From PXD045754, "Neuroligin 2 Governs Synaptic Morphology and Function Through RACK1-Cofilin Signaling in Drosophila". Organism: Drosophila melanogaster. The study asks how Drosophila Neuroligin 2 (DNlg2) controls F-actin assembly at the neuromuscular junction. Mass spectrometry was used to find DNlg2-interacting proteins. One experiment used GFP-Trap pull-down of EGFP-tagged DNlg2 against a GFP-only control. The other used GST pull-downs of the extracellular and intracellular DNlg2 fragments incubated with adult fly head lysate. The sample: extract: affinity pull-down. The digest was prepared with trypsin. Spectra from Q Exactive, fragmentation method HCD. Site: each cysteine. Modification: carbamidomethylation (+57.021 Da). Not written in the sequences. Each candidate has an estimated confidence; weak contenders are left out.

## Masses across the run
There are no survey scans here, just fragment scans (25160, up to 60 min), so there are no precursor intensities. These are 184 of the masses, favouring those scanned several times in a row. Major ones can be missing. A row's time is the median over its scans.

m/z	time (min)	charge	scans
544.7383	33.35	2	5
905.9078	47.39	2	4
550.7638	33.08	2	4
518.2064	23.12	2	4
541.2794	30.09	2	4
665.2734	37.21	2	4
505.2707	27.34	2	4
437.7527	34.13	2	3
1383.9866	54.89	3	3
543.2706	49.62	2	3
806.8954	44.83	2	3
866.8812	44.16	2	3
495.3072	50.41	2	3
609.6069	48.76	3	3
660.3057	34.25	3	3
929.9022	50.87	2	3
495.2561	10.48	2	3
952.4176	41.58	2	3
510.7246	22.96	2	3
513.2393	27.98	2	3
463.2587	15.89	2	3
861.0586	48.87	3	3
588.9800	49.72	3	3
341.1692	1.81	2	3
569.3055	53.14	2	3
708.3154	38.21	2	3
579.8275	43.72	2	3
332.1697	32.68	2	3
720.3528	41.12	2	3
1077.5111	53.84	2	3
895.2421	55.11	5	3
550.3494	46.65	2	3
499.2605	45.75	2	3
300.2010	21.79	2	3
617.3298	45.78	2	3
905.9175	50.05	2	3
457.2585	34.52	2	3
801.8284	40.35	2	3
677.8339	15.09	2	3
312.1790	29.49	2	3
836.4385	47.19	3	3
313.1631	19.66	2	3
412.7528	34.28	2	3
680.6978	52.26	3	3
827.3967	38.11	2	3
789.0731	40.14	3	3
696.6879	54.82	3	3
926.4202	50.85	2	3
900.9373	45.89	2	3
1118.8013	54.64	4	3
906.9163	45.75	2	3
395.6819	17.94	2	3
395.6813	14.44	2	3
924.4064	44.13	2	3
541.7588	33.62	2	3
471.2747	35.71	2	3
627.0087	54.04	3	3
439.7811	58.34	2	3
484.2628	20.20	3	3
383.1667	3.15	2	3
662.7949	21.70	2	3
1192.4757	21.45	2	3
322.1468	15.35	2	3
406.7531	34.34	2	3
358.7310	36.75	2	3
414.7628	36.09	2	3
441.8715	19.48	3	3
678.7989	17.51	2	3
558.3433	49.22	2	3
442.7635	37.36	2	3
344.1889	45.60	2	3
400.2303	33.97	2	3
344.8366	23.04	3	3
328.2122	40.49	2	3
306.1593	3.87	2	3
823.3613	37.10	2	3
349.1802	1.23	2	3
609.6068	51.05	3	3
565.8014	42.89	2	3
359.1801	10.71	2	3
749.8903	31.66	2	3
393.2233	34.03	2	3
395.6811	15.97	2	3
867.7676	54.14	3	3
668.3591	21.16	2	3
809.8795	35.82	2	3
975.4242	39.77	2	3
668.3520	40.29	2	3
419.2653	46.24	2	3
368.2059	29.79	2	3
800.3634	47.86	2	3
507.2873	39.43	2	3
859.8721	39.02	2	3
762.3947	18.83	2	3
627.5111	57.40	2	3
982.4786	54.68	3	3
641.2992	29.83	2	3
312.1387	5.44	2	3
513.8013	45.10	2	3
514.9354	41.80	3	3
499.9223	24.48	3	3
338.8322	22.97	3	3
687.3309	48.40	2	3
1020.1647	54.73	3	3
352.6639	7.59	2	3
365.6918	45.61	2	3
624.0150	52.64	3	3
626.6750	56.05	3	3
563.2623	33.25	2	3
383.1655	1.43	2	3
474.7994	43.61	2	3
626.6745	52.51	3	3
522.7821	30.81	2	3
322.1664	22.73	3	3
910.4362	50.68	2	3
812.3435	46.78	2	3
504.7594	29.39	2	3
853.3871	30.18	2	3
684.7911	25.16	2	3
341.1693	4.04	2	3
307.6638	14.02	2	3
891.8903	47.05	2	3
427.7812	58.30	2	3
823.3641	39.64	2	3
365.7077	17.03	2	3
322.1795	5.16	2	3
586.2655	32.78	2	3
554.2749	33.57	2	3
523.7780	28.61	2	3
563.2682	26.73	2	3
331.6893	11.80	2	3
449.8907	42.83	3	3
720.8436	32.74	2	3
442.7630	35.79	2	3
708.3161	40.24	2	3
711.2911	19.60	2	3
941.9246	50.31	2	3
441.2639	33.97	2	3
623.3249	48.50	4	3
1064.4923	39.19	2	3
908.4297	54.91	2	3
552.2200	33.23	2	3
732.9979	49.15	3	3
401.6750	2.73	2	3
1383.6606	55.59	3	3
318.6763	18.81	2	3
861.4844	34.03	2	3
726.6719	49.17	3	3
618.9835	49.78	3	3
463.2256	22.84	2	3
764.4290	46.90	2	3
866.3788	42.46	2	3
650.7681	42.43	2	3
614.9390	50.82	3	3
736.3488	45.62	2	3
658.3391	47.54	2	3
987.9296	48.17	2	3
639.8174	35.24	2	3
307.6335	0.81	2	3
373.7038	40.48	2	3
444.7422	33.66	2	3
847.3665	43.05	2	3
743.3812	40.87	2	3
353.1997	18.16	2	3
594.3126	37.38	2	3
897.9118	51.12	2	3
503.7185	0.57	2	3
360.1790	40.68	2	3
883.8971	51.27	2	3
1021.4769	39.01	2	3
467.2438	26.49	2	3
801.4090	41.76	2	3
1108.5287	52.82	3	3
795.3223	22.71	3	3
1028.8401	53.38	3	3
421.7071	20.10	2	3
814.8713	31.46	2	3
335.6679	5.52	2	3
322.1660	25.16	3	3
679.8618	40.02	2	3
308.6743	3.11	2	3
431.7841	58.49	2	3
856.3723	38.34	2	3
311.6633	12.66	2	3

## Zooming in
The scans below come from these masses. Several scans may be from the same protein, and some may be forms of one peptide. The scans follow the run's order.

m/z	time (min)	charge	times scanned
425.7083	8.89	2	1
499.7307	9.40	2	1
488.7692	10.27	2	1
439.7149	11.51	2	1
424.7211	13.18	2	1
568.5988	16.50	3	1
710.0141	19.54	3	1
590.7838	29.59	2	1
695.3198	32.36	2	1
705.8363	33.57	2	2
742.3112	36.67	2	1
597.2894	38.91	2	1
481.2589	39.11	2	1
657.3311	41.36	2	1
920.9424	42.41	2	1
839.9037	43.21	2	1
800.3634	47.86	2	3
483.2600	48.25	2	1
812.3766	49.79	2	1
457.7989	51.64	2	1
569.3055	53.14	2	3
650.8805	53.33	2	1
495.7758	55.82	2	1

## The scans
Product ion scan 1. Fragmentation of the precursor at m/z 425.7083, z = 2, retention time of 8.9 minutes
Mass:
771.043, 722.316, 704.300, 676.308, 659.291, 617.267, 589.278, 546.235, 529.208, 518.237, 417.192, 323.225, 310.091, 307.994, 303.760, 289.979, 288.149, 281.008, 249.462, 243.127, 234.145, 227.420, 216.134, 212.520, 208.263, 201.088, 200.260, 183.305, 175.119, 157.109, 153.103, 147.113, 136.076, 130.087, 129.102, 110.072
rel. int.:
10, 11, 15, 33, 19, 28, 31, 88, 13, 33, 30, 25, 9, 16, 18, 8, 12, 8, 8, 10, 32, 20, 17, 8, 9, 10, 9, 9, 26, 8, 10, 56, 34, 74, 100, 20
Proposed sequence: RMEEASK
Assignment confidence: 99%
Lower-ranked matches: nothing close
Source protein: Troponin I (wupA, P36188)
Annotation: 129.102 is y1-H2O+; 130.087 is y1-NH3+; 147.113 is y1+; 201.088 is internal-EA; 216.134 is y2-H2O+; 234.145 is y2+; 288.149 is b2+; 417.192 is b3+; 518.237 is a4+; 529.208 is b4-NH3+; 546.235 is b4+; 589.278 is a5+; 617.267 is b5+; 676.308 is a6+; 704.300 is b6+

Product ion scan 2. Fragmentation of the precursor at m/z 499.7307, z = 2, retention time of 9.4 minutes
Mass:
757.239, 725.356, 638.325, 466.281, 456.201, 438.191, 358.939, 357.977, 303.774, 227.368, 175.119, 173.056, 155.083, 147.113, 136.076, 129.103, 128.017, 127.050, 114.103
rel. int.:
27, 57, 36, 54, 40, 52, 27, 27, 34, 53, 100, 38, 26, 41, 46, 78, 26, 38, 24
Proposed sequence: GDTSGDYKR
Assignment confidence: 99%
Lower-ranked matches: nothing close
Source protein: a variant or close relative of Annexin B9 (AnxB9, P22464)
Annotation: 136.076 is imm(Y); 173.056 is b2+; 175.119 is y1+; 466.281 is y3+; 638.325 is y5+; 725.356 is y6+

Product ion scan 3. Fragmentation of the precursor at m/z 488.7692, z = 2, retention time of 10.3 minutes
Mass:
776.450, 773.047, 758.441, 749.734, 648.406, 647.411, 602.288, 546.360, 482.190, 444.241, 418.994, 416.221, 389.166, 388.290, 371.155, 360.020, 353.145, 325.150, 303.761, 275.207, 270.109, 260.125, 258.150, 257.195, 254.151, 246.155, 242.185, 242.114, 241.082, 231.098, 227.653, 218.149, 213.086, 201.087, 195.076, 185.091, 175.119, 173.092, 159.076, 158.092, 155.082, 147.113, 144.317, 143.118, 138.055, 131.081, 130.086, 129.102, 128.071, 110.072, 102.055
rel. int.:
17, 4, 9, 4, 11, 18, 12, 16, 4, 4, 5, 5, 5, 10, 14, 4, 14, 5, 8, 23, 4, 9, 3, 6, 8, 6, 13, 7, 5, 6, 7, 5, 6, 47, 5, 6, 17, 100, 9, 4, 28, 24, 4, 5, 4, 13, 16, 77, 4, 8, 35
Proposed sequence: AEETGTLKK
Assignment confidence: 99%
Lower-ranked matches: nothing close
Source protein: Cuticular protein 49Ae (Cpr49Ae, Q95RB2)
Annotation: 102.055 is imm(E); 129.102 is y1-H2O+; 130.086 is y1-NH3+; 131.081 is internal-TG-CO; 147.113 is y1+; 159.076 is internal-TG; 173.092 is a2+; 201.087 is b2+; 213.086 is internal-ET-H2O; 231.098 is internal-ET; 242.114 is internal-TGT-H2O; 242.185 is internal-LK; 257.195 is y2-H2O+; 260.125 is internal-TGT; 275.207 is y2+; 388.290 is y3+; 389.166 is internal-ETGT; 444.241 is y8-H2O++; 546.360 is y5+; 647.411 is y6+; 758.441 is y7-H2O+; 776.450 is y7+

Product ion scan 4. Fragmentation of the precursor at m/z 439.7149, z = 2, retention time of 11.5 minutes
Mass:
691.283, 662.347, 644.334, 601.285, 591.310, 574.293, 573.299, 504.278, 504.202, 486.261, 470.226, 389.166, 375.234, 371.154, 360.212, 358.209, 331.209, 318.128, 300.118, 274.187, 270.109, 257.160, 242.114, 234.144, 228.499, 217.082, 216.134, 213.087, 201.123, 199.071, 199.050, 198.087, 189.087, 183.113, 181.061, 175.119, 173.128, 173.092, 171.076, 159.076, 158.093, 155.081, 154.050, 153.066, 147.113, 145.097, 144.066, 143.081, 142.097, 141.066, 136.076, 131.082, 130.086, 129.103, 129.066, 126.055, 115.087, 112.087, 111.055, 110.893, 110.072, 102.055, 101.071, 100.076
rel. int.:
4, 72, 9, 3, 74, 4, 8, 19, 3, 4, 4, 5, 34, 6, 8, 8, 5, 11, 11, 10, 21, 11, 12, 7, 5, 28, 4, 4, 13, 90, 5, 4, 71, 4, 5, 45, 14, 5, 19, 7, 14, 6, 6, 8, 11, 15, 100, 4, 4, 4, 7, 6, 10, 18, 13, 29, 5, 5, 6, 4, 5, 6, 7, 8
Proposed sequence: DTASETVR
Assignment confidence: 99%
Lower-ranked matches: nothing close
Source protein: Ryanodine receptor (RyR, Q24498)
Annotation: 102.055 is imm(E); 112.087 is imm(R-NH3); 131.082 is internal-AS-CO; 141.066 is internal-AS-H2O; 145.097 is internal-TA-CO; 155.081 is internal-TA-H2O; 158.093 is y1-NH3+; 159.076 is internal-AS; 173.092 is internal-TA; 173.128 is internal-TV-CO; 175.119 is y1+; 183.113 is internal-TV-H2O; 189.087 is a2+; 199.071 is b2-H2O+; 201.123 is internal-TV; 217.082 is b2+; 257.160 is y2-NH3+; 270.109 is b3-H2O+; 274.187 is y2+; 300.118 is internal-SET-H2O; 318.128 is internal-SET; 358.209 is y3-NH3+; 375.234 is y3+; 389.166 is internal-TASE; 504.278 is y4+; 573.299 is y5-H2O+; 591.310 is y5+; 644.334 is y6-H2O+; 662.347 is y6+

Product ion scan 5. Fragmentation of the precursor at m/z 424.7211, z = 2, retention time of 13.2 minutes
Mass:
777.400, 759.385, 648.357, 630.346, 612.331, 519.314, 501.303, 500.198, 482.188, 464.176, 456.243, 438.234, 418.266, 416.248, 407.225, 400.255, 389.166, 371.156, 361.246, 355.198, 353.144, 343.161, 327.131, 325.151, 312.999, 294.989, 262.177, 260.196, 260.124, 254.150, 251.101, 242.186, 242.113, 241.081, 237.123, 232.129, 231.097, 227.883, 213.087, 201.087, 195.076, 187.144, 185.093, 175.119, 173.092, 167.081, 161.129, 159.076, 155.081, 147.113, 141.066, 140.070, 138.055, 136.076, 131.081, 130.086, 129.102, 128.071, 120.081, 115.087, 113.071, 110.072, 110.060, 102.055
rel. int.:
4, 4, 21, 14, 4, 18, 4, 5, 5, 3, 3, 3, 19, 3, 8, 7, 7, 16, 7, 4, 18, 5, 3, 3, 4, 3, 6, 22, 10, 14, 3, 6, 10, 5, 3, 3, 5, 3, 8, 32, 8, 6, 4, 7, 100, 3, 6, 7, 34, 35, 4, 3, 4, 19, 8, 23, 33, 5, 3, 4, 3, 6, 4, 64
Against scan 3, this peptide measures about 128.10 Da lighter. Shared peaks include scan 3's b2+ and y1+. Moved by the same mass: scan 3's y3+ to 260.196 (y2+ here), y5+ to 418.266 (y4+ here), y6+ to 519.314 (y5+ here), y7+ to 648.357 (y6+ here).
Proposed sequence: AEETGTLK
Assignment confidence: 99%
Lower-ranked matches: nothing close
Source protein: Cuticular protein 49Ae (Cpr49Ae, Q95RB2)
Annotation: 102.055 is imm(E); 129.102 is y1-H2O+; 130.086 is y1-NH3+; 131.081 is internal-TG-CO; 141.066 is internal-TG-H2O; 147.113 is y1+; 159.076 is internal-TG; 173.092 is a2+; 201.087 is b2+; 213.087 is internal-ET-H2O; 231.097 is internal-ET; 242.113 is internal-TGT-H2O; 242.186 is y2-H2O+; 260.124 is internal-TGT; 260.196 is y2+; 361.246 is y3+; 389.166 is internal-ETGT; 400.255 is y4-H2O+; 418.266 is y4+; 501.303 is y5-H2O+; 519.314 is y5+; 630.346 is y6-H2O+; 648.357 is y6+; 759.385 is y7-H2O+; 777.400 is y7+

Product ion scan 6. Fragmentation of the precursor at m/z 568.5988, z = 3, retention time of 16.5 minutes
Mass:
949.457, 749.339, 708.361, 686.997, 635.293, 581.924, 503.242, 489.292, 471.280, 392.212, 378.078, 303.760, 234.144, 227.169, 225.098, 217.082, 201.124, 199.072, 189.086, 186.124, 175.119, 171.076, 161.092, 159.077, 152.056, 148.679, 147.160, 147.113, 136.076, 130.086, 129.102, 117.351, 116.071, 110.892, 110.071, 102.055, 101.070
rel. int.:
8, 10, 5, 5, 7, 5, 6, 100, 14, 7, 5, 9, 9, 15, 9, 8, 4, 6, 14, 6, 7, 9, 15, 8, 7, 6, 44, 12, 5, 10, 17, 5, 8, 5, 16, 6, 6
Proposed sequence: TSENVSHSLNDQSASK
Assignment confidence: 90%
Lower-ranked matches: nothing close
Source protein: Probable protein phosphatase CG10417 (CG10417, Q7K4Q5)
Annotation: 101.070 is imm(Q); 102.055 is imm(E); 110.071 is imm(H); 129.102 is y1-H2O+; 130.086 is y1-NH3+; 147.113 is y1+; 161.092 is a2+; 171.076 is b2-H2O+; 189.086 is b2+; 234.144 is y2+; 392.212 is y4+; 503.242 is y5-NH3+; 635.293 is y6+; 749.339 is y7+; 949.457 is y9+

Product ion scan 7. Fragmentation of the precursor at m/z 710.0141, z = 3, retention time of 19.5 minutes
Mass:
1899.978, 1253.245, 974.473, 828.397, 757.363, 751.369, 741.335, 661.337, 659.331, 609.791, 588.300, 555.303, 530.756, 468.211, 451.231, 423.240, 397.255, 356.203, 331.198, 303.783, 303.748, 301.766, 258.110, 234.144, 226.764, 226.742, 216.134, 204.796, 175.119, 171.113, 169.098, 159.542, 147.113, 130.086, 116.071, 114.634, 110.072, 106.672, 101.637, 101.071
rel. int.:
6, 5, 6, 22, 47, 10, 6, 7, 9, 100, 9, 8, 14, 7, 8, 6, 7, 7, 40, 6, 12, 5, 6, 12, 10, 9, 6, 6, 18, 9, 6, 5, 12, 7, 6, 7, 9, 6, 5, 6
Proposed sequence: RAQAQSDAPTQSEVAEGAPSK
Assignment confidence: 99%
Lower-ranked matches: nothing close
Source protein: Ryanodine receptor (RyR, Q24498)
Annotation: 101.071 is imm(Q); 130.086 is y1-NH3+; 147.113 is y1+; 216.134 is y2-H2O+; 234.144 is y2+; 258.110 is internal-AEG; 331.198 is y3+; 356.203 is b3+; 555.303 is b5+; 588.300 is y6+; 659.331 is y7+; 757.363 is b7+; 828.397 is b8+; 974.473 is y10+

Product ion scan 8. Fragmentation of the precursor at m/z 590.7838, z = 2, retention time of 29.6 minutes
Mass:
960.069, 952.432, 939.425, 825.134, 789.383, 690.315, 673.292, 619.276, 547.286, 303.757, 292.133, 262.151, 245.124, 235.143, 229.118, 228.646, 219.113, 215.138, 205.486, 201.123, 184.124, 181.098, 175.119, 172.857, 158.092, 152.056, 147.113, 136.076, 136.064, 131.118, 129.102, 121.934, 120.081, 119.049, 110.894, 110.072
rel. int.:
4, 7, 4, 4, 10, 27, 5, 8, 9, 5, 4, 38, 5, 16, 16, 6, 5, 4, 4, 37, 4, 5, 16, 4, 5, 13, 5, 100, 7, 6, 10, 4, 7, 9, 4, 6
Proposed sequence: DLYVANAGDSR
Assignment confidence: 99%
Lower-ranked matches: nothing close
Source protein: Probable protein phosphatase CG10417 (CG10417, Q7K4Q5)
Annotation: 136.076 is imm(Y); 158.092 is y1-NH3+; 175.119 is y1+; 201.123 is a2+; 229.118 is b2+; 245.124 is y2-NH3+; 262.151 is y2+; 619.276 is y6+; 673.292 is y7-NH3+; 690.315 is y7+; 789.383 is y8+

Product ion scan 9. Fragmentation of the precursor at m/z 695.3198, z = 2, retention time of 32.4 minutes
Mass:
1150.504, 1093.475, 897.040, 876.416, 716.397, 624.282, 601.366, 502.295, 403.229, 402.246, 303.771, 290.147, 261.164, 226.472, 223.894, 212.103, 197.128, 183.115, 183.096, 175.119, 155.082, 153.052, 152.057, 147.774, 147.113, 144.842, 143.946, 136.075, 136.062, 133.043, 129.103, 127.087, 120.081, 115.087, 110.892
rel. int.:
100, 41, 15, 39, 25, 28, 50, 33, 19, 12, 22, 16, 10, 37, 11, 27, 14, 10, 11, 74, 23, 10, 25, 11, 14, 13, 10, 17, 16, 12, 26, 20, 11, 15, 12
Proposed sequence: AAPGGCCDVVLDR
Assignment confidence: 90%
Lower-ranked matches: nothing close
Source protein: RIC3 acetylcholine receptor chaperone, isoform C (RIC-3, Q9W2N4)
Annotation: 115.087 is a2+; 127.087 is internal-PG-CO; 133.043 is imm(C(cam)); 155.082 is internal-PG; 175.119 is y1+; 212.103 is internal-PGG; 290.147 is y2+; 403.229 is y3+; 502.295 is y4+; 601.366 is y5+; 624.282 is y11++; 716.397 is y6+; 876.416 is y7+; 1093.475 is y9+; 1150.504 is y10+

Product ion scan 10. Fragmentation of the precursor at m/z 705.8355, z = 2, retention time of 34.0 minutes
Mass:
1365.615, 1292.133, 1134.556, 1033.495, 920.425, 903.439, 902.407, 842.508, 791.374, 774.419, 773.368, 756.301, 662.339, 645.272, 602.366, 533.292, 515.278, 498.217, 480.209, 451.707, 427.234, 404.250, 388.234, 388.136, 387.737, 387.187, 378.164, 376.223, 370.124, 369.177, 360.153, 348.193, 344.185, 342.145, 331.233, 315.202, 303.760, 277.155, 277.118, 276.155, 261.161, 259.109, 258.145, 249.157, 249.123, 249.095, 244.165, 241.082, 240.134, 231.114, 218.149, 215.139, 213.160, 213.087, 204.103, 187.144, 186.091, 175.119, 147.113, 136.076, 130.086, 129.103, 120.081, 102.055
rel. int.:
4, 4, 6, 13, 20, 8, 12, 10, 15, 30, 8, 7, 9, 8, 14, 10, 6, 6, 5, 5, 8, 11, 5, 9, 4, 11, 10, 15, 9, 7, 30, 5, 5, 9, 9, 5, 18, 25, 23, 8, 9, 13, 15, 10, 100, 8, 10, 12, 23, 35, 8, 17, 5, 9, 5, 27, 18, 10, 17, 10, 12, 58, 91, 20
Proposed sequence: EFTLEEEEKEK
Assignment confidence: 99%
Lower-ranked matches: nothing close
Source protein: Troponin I (wupA, P36188)
Annotation: 102.055 is a1+; 120.081 is imm(F); 129.103 is y1-H2O+; 130.086 is y1-NH3+; 147.113 is y1+; 187.144 is internal-TL-CO; 215.139 is internal-TL; 249.123 is a2+; 258.145 is y2-H2O+; 259.109 is b2-H2O+; 276.155 is y2+; 277.118 is b2+; 360.153 is b3-H2O+; 370.124 is internal-EEE-H2O; 378.164 is b3+; 387.187 is y6-H2O++; 388.136 is internal-EEE; 404.250 is y3+; 451.707 is y7-H2O++; 515.278 is y4-H2O+; 533.292 is y4+; 662.339 is y5+; 773.368 is y6-H2O+; 791.374 is y6+; 902.407 is y7-H2O+; 920.425 is y7+; 1033.495 is y8+; 1134.556 is y9+

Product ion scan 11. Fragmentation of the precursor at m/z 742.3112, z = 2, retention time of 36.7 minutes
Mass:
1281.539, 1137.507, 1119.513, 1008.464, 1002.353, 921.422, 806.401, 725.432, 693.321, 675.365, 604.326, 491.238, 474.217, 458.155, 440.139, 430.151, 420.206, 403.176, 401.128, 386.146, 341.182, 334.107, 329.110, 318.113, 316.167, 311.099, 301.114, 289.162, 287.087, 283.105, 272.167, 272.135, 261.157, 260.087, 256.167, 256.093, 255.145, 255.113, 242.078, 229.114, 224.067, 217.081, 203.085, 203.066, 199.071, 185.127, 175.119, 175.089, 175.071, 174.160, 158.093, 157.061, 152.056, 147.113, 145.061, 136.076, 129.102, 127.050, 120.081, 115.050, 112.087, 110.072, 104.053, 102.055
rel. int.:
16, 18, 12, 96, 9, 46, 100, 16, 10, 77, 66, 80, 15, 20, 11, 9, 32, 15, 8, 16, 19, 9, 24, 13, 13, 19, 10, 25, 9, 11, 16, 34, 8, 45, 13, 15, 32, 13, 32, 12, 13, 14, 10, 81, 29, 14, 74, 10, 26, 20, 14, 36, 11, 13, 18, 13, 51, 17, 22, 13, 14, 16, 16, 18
Proposed sequence: SDGSESDMALAMNR
Assignment confidence: 99%
Lower-ranked matches: nothing close
Source protein: Ryanodine receptor (RyR, Q24498)
Annotation: 102.055 is imm(E); 104.053 is imm(M); 112.087 is imm(R-NH3); 127.050 is internal-GS-H2O; 145.061 is internal-GS; 158.093 is y1-NH3+; 175.071 is a2+; 175.089 is internal-MA-CO; 175.119 is y1+; 185.127 is internal-AL; 199.071 is internal-SE-H2O; 203.066 is b2+; 203.085 is internal-MA; 217.081 is internal-SE; 242.078 is b3-H2O+; 256.167 is internal-ALA; 260.087 is b3+; 272.135 is y2-NH3+; 289.162 is y2+; 316.167 is internal-MAL; 318.113 is internal-DMA; 329.110 is b4-H2O+; 334.107 is internal-SDM; 403.176 is y3-NH3+; 420.206 is y3+; 458.155 is b5-H2O+; 474.217 is y4-NH3+; 491.238 is y4+; 604.326 is y5+; 675.365 is y6+; 806.401 is y7+; 921.422 is y8+; 1008.464 is y9+; 1119.513 is y10-H2O+; 1137.507 is y10+; 1281.539 is y12+

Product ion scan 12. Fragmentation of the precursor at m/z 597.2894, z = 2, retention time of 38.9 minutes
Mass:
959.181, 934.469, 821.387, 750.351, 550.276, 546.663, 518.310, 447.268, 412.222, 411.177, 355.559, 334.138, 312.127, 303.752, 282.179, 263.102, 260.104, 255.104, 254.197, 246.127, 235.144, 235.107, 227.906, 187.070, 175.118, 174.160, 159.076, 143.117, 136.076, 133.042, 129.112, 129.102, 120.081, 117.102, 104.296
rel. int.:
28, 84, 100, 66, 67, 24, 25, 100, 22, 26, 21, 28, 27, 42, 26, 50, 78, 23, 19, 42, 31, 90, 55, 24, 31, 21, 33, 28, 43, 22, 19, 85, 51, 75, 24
Proposed sequence: VCLAAEGFGNR
Assignment confidence: 90%
Lower-ranked matches: nothing close
Source protein: Ryanodine receptor (RyR, Q24498)
Annotation: 120.081 is imm(F); 129.112 is imm(R); 133.042 is imm(C(cam)); 175.118 is y1+; 260.104 is b2+; 334.138 is internal-EGF; 550.276 is y5+; 750.351 is y7+; 821.387 is y8+; 934.469 is y9+

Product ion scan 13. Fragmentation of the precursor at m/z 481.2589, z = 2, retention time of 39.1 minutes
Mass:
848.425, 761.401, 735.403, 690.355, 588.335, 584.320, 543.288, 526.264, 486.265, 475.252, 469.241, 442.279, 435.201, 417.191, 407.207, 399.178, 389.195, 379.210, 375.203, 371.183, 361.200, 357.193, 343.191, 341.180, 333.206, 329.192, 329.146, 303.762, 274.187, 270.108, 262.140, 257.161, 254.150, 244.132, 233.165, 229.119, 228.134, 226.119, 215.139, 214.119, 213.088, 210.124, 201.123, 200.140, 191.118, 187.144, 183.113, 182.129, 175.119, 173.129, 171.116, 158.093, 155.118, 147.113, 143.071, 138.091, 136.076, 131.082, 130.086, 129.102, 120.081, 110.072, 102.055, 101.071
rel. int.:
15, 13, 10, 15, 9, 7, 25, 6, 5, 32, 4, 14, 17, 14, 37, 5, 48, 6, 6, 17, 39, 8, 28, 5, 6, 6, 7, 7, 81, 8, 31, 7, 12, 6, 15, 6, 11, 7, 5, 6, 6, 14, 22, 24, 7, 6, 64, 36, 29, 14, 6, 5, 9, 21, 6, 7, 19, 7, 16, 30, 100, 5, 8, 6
Proposed sequence: LSAFGPDVR
Assignment confidence: 99%
Lower-ranked matches: nothing close
Source protein: Ryanodine receptor (RyR, Q24498)
Annotation: 120.081 is imm(F); 158.093 is y1-NH3+; 173.129 is a2+; 175.119 is y1+; 183.113 is b2-H2O+; 201.123 is b2+; 254.150 is b3-H2O+; 257.161 is y2-NH3+; 270.108 is internal-GPD; 274.187 is y2+; 469.241 is y4-NH3+; 486.265 is y4+; 526.264 is y5-NH3+; 543.288 is y5+; 690.355 is y6+; 848.425 is y8+

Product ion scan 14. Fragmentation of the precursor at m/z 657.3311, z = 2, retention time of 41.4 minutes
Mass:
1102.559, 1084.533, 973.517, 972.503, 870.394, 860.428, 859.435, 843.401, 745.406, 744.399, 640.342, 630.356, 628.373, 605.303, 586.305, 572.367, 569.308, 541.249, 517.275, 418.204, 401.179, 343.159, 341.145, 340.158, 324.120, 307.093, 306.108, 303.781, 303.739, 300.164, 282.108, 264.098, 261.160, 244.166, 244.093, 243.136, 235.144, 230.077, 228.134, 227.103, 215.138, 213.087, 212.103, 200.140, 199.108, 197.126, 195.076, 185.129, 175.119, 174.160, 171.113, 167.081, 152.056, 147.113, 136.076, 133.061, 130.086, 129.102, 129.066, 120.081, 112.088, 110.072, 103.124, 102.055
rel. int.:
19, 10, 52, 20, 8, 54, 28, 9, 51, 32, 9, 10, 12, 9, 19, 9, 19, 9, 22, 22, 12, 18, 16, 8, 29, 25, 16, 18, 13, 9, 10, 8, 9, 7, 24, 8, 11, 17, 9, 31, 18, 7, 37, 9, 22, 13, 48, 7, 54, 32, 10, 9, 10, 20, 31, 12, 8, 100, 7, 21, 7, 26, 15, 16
Proposed sequence: NPEIDNLVNER as its M+1 isotope
Assignment confidence: 99%
Lower-ranked matches: nothing close
Source protein: Isoform 5 of Sodium/potassium-transporting ATPase subunit alpha (Atpalpha, P13607-5)
Annotation: 102.055 is imm(E); 112.088 is imm(R-NH3); 175.119 is y1+; 195.076 is b2-NH3+; 212.103 is b2+; 324.120 is b3-NH3+; 341.145 is b3+; 343.159 is internal-IDN; 401.179 is y3-NH3+; 418.204 is y3+; 517.275 is y4+; 630.356 is y5+; 744.399 is y6+; 745.406 is y6+ isotope; 972.503 is y8+; 1084.533 is y9-NH3+

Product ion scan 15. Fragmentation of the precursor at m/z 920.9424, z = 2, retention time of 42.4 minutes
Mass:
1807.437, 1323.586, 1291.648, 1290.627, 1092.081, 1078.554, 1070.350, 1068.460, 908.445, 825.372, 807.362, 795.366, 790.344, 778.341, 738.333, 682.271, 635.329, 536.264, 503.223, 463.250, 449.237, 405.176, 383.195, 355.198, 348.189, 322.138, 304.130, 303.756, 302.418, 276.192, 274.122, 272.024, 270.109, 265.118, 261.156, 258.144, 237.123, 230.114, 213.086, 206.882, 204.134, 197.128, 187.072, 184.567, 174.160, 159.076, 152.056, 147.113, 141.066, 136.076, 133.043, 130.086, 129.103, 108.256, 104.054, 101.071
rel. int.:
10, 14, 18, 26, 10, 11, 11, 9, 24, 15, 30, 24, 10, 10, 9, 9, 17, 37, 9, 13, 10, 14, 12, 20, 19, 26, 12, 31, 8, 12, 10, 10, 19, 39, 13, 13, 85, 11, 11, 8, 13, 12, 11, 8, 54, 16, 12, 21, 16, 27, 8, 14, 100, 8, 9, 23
Proposed sequence: TYGTQPDGILCVSTSGGK
Assignment confidence: 99%
Lower-ranked matches: nothing close
Source protein: RE01906p (Jon25Bi, Q8SZG4)
Annotation: 101.071 is imm(Q); 129.103 is y1-H2O+; 130.086 is y1-NH3+; 133.043 is imm(C(cam)); 136.076 is imm(Y); 141.066 is internal-GT-H2O; 147.113 is y1+; 159.076 is internal-GT; 204.134 is y2+; 213.086 is internal-PD; 230.114 is internal-TQ; 237.123 is a2+; 261.156 is y3+; 265.118 is b2+; 270.109 is internal-PDG; 274.122 is internal-LC; 304.130 is b3-H2O+; 322.138 is b3+; 348.189 is y4+; 383.195 is internal-PDGI; 405.176 is b4-H2O+; 449.237 is y5+; 536.264 is y6+; 635.329 is y7+; 778.341 is y8-NH3+; 795.366 is y8+; 908.445 is y9+; 1078.554 is y11+; 1290.627 is y13+

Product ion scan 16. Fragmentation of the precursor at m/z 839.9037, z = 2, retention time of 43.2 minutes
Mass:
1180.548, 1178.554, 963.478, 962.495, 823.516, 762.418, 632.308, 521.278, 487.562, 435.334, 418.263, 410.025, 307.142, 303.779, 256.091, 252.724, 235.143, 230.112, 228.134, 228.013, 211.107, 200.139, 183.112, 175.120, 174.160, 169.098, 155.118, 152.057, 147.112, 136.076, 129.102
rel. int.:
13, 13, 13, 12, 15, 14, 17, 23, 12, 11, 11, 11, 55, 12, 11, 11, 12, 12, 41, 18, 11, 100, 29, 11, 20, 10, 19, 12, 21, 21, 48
Proposed sequence: NLSDASEAELQTICK
Assignment confidence: 99%
Lower-ranked matches: nothing close
Source protein: a variant or close relative of Troponin I (wupA, P36188)
Annotation: 129.102 is y1-H2O+; 147.112 is y1+; 200.139 is a2+; 211.107 is b2-NH3+; 228.134 is b2+; 230.112 is internal-QT; 307.142 is y2+; 521.278 is y4+; 632.308 is y5-NH3+; 762.418 is y6+; 962.495 is y8+; 1178.554 is y10+

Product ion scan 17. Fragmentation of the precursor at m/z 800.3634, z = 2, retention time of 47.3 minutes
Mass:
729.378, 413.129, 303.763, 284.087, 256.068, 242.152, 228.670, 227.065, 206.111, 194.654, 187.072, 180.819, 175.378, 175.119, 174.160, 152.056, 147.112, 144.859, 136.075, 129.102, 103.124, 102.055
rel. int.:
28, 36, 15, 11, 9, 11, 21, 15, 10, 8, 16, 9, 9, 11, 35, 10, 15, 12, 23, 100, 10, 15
Proposed sequence: unidentified

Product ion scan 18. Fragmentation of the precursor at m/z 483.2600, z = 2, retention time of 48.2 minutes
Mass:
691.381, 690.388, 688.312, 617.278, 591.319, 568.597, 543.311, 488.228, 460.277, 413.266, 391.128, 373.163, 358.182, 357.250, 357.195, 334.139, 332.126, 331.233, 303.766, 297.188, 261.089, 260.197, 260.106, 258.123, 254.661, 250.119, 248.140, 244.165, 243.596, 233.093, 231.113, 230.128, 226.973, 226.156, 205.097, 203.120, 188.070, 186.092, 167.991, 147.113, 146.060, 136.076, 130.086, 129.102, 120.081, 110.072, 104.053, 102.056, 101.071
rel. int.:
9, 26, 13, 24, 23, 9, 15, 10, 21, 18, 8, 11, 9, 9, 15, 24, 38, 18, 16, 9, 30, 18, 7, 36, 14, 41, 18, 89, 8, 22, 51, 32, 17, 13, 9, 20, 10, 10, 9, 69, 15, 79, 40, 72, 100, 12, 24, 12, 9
Proposed sequence: QFVMEALK
Assignment confidence: 99%
Lower-ranked matches: nothing close
Source protein: Ryanodine receptor (RyR, Q24498)
Annotation: 101.071 is a1+; 102.056 is imm(E); 104.053 is imm(M); 120.081 is imm(F); 129.102 is y1-H2O+; 130.086 is y1-NH3+; 147.113 is y1+; 248.140 is a2+; 258.123 is b2-H2O+; 260.197 is y2+; 331.233 is y3+; 332.126 is internal-MEA; 357.195 is b3-H2O+; 460.277 is y4+; 488.228 is b4-H2O+; 591.319 is y5+; 617.278 is b5-H2O+; 688.312 is b6-H2O+; 690.388 is y6+

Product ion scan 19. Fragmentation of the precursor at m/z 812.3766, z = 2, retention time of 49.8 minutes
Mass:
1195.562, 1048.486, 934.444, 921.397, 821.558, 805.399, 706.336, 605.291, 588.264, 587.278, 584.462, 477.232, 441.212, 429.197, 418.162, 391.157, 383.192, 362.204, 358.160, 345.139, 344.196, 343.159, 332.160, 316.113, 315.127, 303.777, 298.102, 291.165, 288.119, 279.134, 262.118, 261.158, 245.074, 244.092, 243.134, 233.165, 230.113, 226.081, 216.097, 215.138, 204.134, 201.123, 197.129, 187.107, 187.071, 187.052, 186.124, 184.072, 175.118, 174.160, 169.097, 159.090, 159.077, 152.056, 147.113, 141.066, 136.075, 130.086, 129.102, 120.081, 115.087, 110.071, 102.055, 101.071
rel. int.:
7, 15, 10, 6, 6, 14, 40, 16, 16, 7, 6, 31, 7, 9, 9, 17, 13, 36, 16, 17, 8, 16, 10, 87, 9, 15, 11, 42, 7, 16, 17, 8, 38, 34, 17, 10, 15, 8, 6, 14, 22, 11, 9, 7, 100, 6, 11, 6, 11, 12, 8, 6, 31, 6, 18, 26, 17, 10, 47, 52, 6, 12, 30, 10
Proposed sequence: ADELFNEVTQDASGK
Assignment confidence: 99%
Lower-ranked matches: nothing close
Source protein: Ryanodine receptor (RyR, Q24498)
Annotation: 101.071 is imm(Q); 102.055 is imm(E); 120.081 is imm(F); 129.102 is y1-H2O+; 130.086 is y1-NH3+; 147.113 is y1+; 159.077 is a2+; 186.124 is y2-H2O+; 187.071 is b2+; 187.107 is y2-NH3+; 201.123 is internal-VT; 204.134 is y2+; 215.138 is internal-EL-CO; 216.097 is internal-ASG; 226.081 is internal-NE-H2O; 230.113 is internal-TQ; 233.165 is internal-LF-CO; 243.134 is internal-EL; 244.092 is internal-NE; 245.074 is internal-DE; 261.158 is internal-LF; 262.118 is internal-FN; 288.119 is a3+; 291.165 is y3+; 298.102 is b3-H2O+; 315.127 is internal-QDA; 316.113 is b3+; 343.159 is internal-NEV; 344.196 is y4-H2O+; 345.139 is internal-TQD; 358.160 is internal-DEL; 362.204 is y4+; 391.157 is internal-FNE; 429.197 is b4+; 477.232 is y5+; 587.278 is y6-H2O+; 588.264 is y6-NH3+; 605.291 is y6+; 706.336 is y7+; 805.399 is y8+; 934.444 is y9+; 1048.486 is y10+; 1195.562 is y11+

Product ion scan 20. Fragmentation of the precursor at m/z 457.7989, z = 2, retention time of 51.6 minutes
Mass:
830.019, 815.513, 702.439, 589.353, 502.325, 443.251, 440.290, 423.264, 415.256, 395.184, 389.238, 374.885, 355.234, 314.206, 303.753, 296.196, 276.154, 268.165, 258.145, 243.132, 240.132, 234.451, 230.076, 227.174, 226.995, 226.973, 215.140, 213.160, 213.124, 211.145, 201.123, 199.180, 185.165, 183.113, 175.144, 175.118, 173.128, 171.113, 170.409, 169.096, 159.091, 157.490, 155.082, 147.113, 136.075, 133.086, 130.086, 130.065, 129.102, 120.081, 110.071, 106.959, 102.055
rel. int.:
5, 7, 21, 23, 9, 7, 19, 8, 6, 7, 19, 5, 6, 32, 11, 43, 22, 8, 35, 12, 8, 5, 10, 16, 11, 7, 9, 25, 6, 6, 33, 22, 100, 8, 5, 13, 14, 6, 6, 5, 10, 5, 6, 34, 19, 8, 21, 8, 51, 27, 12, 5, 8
Proposed sequence: VIISLLEK
Assignment confidence: 99%
Lower-ranked matches: nothing close
Source protein: Ryanodine receptor (RyR, Q24498)
Annotation: 102.055 is imm(E); 129.102 is y1-H2O+; 130.086 is y1-NH3+; 147.113 is y1+; 185.165 is a2+; 213.160 is b2+; 258.145 is y2-H2O+; 276.154 is y2+; 296.196 is internal-IIS-H2O; 314.206 is internal-IIS; 389.238 is y3+; 443.251 is internal-SLLE; 502.325 is y4+; 589.353 is y5+; 702.439 is y6+; 815.513 is y7+

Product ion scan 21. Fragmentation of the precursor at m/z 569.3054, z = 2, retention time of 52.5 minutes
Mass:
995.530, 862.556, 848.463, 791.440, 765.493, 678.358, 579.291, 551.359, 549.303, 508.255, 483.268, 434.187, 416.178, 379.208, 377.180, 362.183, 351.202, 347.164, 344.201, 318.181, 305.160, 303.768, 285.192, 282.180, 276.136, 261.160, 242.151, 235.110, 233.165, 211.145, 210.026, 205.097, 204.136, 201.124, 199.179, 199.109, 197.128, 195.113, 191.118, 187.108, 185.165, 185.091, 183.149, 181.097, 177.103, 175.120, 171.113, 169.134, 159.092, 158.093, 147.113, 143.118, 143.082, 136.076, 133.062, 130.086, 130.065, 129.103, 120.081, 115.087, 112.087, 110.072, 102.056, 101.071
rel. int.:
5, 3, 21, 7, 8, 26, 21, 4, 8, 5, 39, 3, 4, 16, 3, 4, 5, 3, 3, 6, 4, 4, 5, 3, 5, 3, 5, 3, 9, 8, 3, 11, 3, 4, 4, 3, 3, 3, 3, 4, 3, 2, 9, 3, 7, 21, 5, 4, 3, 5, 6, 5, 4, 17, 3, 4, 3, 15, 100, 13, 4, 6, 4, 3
Proposed sequence: AAFGLVAEGFR
Assignment confidence: 99%
Lower-ranked matches: nothing close
Source protein: Succinate dehydrogenase [ubiquinone] flavoprotein subunit, mitochondrial (SdhA, Q94523)
Annotation: 102.056 is imm(E); 112.087 is imm(R-NH3); 115.087 is a2+; 120.081 is imm(F); 143.082 is b2+; 143.118 is internal-GL-CO; 158.093 is y1-NH3+; 171.113 is internal-GL; 175.120 is y1+; 177.103 is internal-FG-CO; 205.097 is internal-FG; 276.136 is internal-AFG; 305.160 is y2-NH3+; 318.181 is internal-FGL; 362.183 is y3-NH3+; 379.208 is y3+; 508.255 is y4+; 579.291 is y5+; 678.358 is y6+; 791.440 is y7+; 848.463 is y8+; 995.530 is y9+

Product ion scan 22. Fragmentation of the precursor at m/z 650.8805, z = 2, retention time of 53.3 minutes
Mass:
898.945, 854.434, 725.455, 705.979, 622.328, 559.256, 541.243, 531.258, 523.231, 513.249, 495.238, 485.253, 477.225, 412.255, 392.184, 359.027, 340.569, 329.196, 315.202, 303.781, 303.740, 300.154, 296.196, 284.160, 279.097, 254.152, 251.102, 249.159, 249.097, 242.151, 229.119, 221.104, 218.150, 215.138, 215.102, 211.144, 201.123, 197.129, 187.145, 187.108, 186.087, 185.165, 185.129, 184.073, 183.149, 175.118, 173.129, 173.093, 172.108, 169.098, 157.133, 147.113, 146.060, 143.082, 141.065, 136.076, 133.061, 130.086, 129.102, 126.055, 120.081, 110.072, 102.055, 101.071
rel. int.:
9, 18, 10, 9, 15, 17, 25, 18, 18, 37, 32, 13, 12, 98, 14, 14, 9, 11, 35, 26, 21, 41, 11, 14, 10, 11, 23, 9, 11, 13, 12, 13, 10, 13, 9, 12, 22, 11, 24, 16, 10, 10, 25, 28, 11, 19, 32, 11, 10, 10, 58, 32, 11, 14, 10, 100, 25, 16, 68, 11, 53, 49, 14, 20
Proposed sequence: ALDYLLSLPPAK
Assignment confidence: 90%
Lower-ranked matches: nothing close
Source protein: Cuticular protein 49Ae (Cpr49Ae, Q95RB2)
Annotation: 129.102 is y1-H2O+; 130.086 is y1-NH3+; 136.076 is imm(Y); 147.113 is y1+; 157.133 is a2+; 185.129 is b2+; 201.123 is y2-NH3+; 218.150 is y2+; 300.154 is b3+; 315.202 is y3+; 392.184 is internal-LDY; 412.255 is y4+; 725.455 is y7+

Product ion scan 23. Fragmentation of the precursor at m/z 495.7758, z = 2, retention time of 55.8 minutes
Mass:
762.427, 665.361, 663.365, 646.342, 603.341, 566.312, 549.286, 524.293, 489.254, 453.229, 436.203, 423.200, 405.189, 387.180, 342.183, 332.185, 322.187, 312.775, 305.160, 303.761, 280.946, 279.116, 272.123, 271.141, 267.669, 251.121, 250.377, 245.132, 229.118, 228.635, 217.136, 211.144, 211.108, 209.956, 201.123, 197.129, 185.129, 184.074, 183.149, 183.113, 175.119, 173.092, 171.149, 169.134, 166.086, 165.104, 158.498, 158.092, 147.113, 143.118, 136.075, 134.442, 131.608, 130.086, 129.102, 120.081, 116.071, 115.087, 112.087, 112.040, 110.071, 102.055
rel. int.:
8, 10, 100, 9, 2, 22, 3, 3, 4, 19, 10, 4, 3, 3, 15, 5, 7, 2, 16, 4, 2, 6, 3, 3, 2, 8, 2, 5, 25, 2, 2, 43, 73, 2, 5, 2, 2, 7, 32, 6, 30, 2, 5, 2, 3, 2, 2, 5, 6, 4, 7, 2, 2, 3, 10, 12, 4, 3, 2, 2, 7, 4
Proposed sequence: [+42.0106]-SVVPLMFR
Assignment confidence: 99%
Lower-ranked matches: nothing close
Source protein: Protein lethal(2)essential for life (l(2)efl, P82147)
Annotation: 102.055 is a1+; 112.087 is imm(R-NH3); 120.081 is imm(F); 158.092 is y1-NH3+; 169.134 is internal-VP-CO; 175.119 is y1+; 183.149 is internal-PL-CO; 197.129 is internal-VP; 201.123 is a2+; 211.108 is b2-H2O+; 211.144 is internal-PL; 217.136 is internal-LM-CO; 229.118 is b2+; 245.132 is internal-LM; 251.121 is internal-MF-CO; 279.116 is internal-MF; 305.160 is y2-NH3+; 322.187 is y2+; 332.185 is y5++; 342.183 is internal-PLM; 436.203 is y3-NH3+; 453.229 is y3+; 489.254 is internal-PLMF; 549.286 is y4-NH3+; 566.312 is y4+; 646.342 is y5-NH3+; 663.365 is y5+; 762.427 is y6+

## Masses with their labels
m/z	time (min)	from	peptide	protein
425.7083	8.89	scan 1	RMEEASK	wupA
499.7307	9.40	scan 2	GDTSGDYKR	a variant or close relative of AnxB9
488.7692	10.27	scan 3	AEETGTLKK	Cpr49Ae
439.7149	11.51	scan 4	DTASETVR	RyR
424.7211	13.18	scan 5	AEETGTLK	Cpr49Ae
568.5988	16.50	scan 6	TSENVSHSLNDQSASK	CG10417
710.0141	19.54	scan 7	RAQAQSDAPTQSEVAEGAPSK	RyR
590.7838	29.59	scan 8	DLYVANAGDSR	CG10417
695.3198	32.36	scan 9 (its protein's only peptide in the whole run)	AAPGGCCDVVLDR	RIC-3 (rests on one peptide)
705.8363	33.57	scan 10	EFTLEEEEKEK	wupA
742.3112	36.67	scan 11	SDGSESDMALAMNR	RyR
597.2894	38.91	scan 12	VCLAAEGFGNR	RyR
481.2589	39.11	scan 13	LSAFGPDVR	RyR
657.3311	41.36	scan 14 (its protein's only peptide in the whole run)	NPEIDNLVNER as its M+1 isotope	Atpalpha (rests on one peptide)
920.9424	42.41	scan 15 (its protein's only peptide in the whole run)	TYGTQPDGILCVSTSGGK	Jon25Bi (rests on one peptide)
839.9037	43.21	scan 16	NLSDASEAELQTICK	a variant or close relative of wupA
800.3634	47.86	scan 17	no label	-
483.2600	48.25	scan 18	QFVMEALK	RyR
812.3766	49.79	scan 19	ADELFNEVTQDASGK	RyR
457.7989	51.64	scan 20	VIISLLEK	RyR
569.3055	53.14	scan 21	AAFGLVAEGFR	SdhA
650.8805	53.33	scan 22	ALDYLLSLPPAK	Cpr49Ae
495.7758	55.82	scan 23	[+42.0106]-SVVPLMFR	l(2)efl

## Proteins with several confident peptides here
- Scans 1, 10 and 16: 3 peptides of Troponin I (wupA, P36188) or of its close relatives.
- Scans 3, 5 and 22: 3 peptides of Cuticular protein 49Ae (Cpr49Ae, Q95RB2). These scans cover residues 55-63 and 121-132 of its 134 residues.
- Scans 4, 7, 11, 12, 13, 18, 19 and 20: 8 peptides of Ryanodine receptor (RyR, Q24498). These scans cover residues 33-43, 589-596, 1039-1046, 1596-1610, 1910-1917, 2285-2305, 2633-2646 and 3158-3166 of its 5127 residues.
- Scans 6 and 8: 2 peptides of Probable protein phosphatase CG10417 (CG10417, Q7K4Q5). These scans cover residues 405-415 and 587-602 of its 662 residues.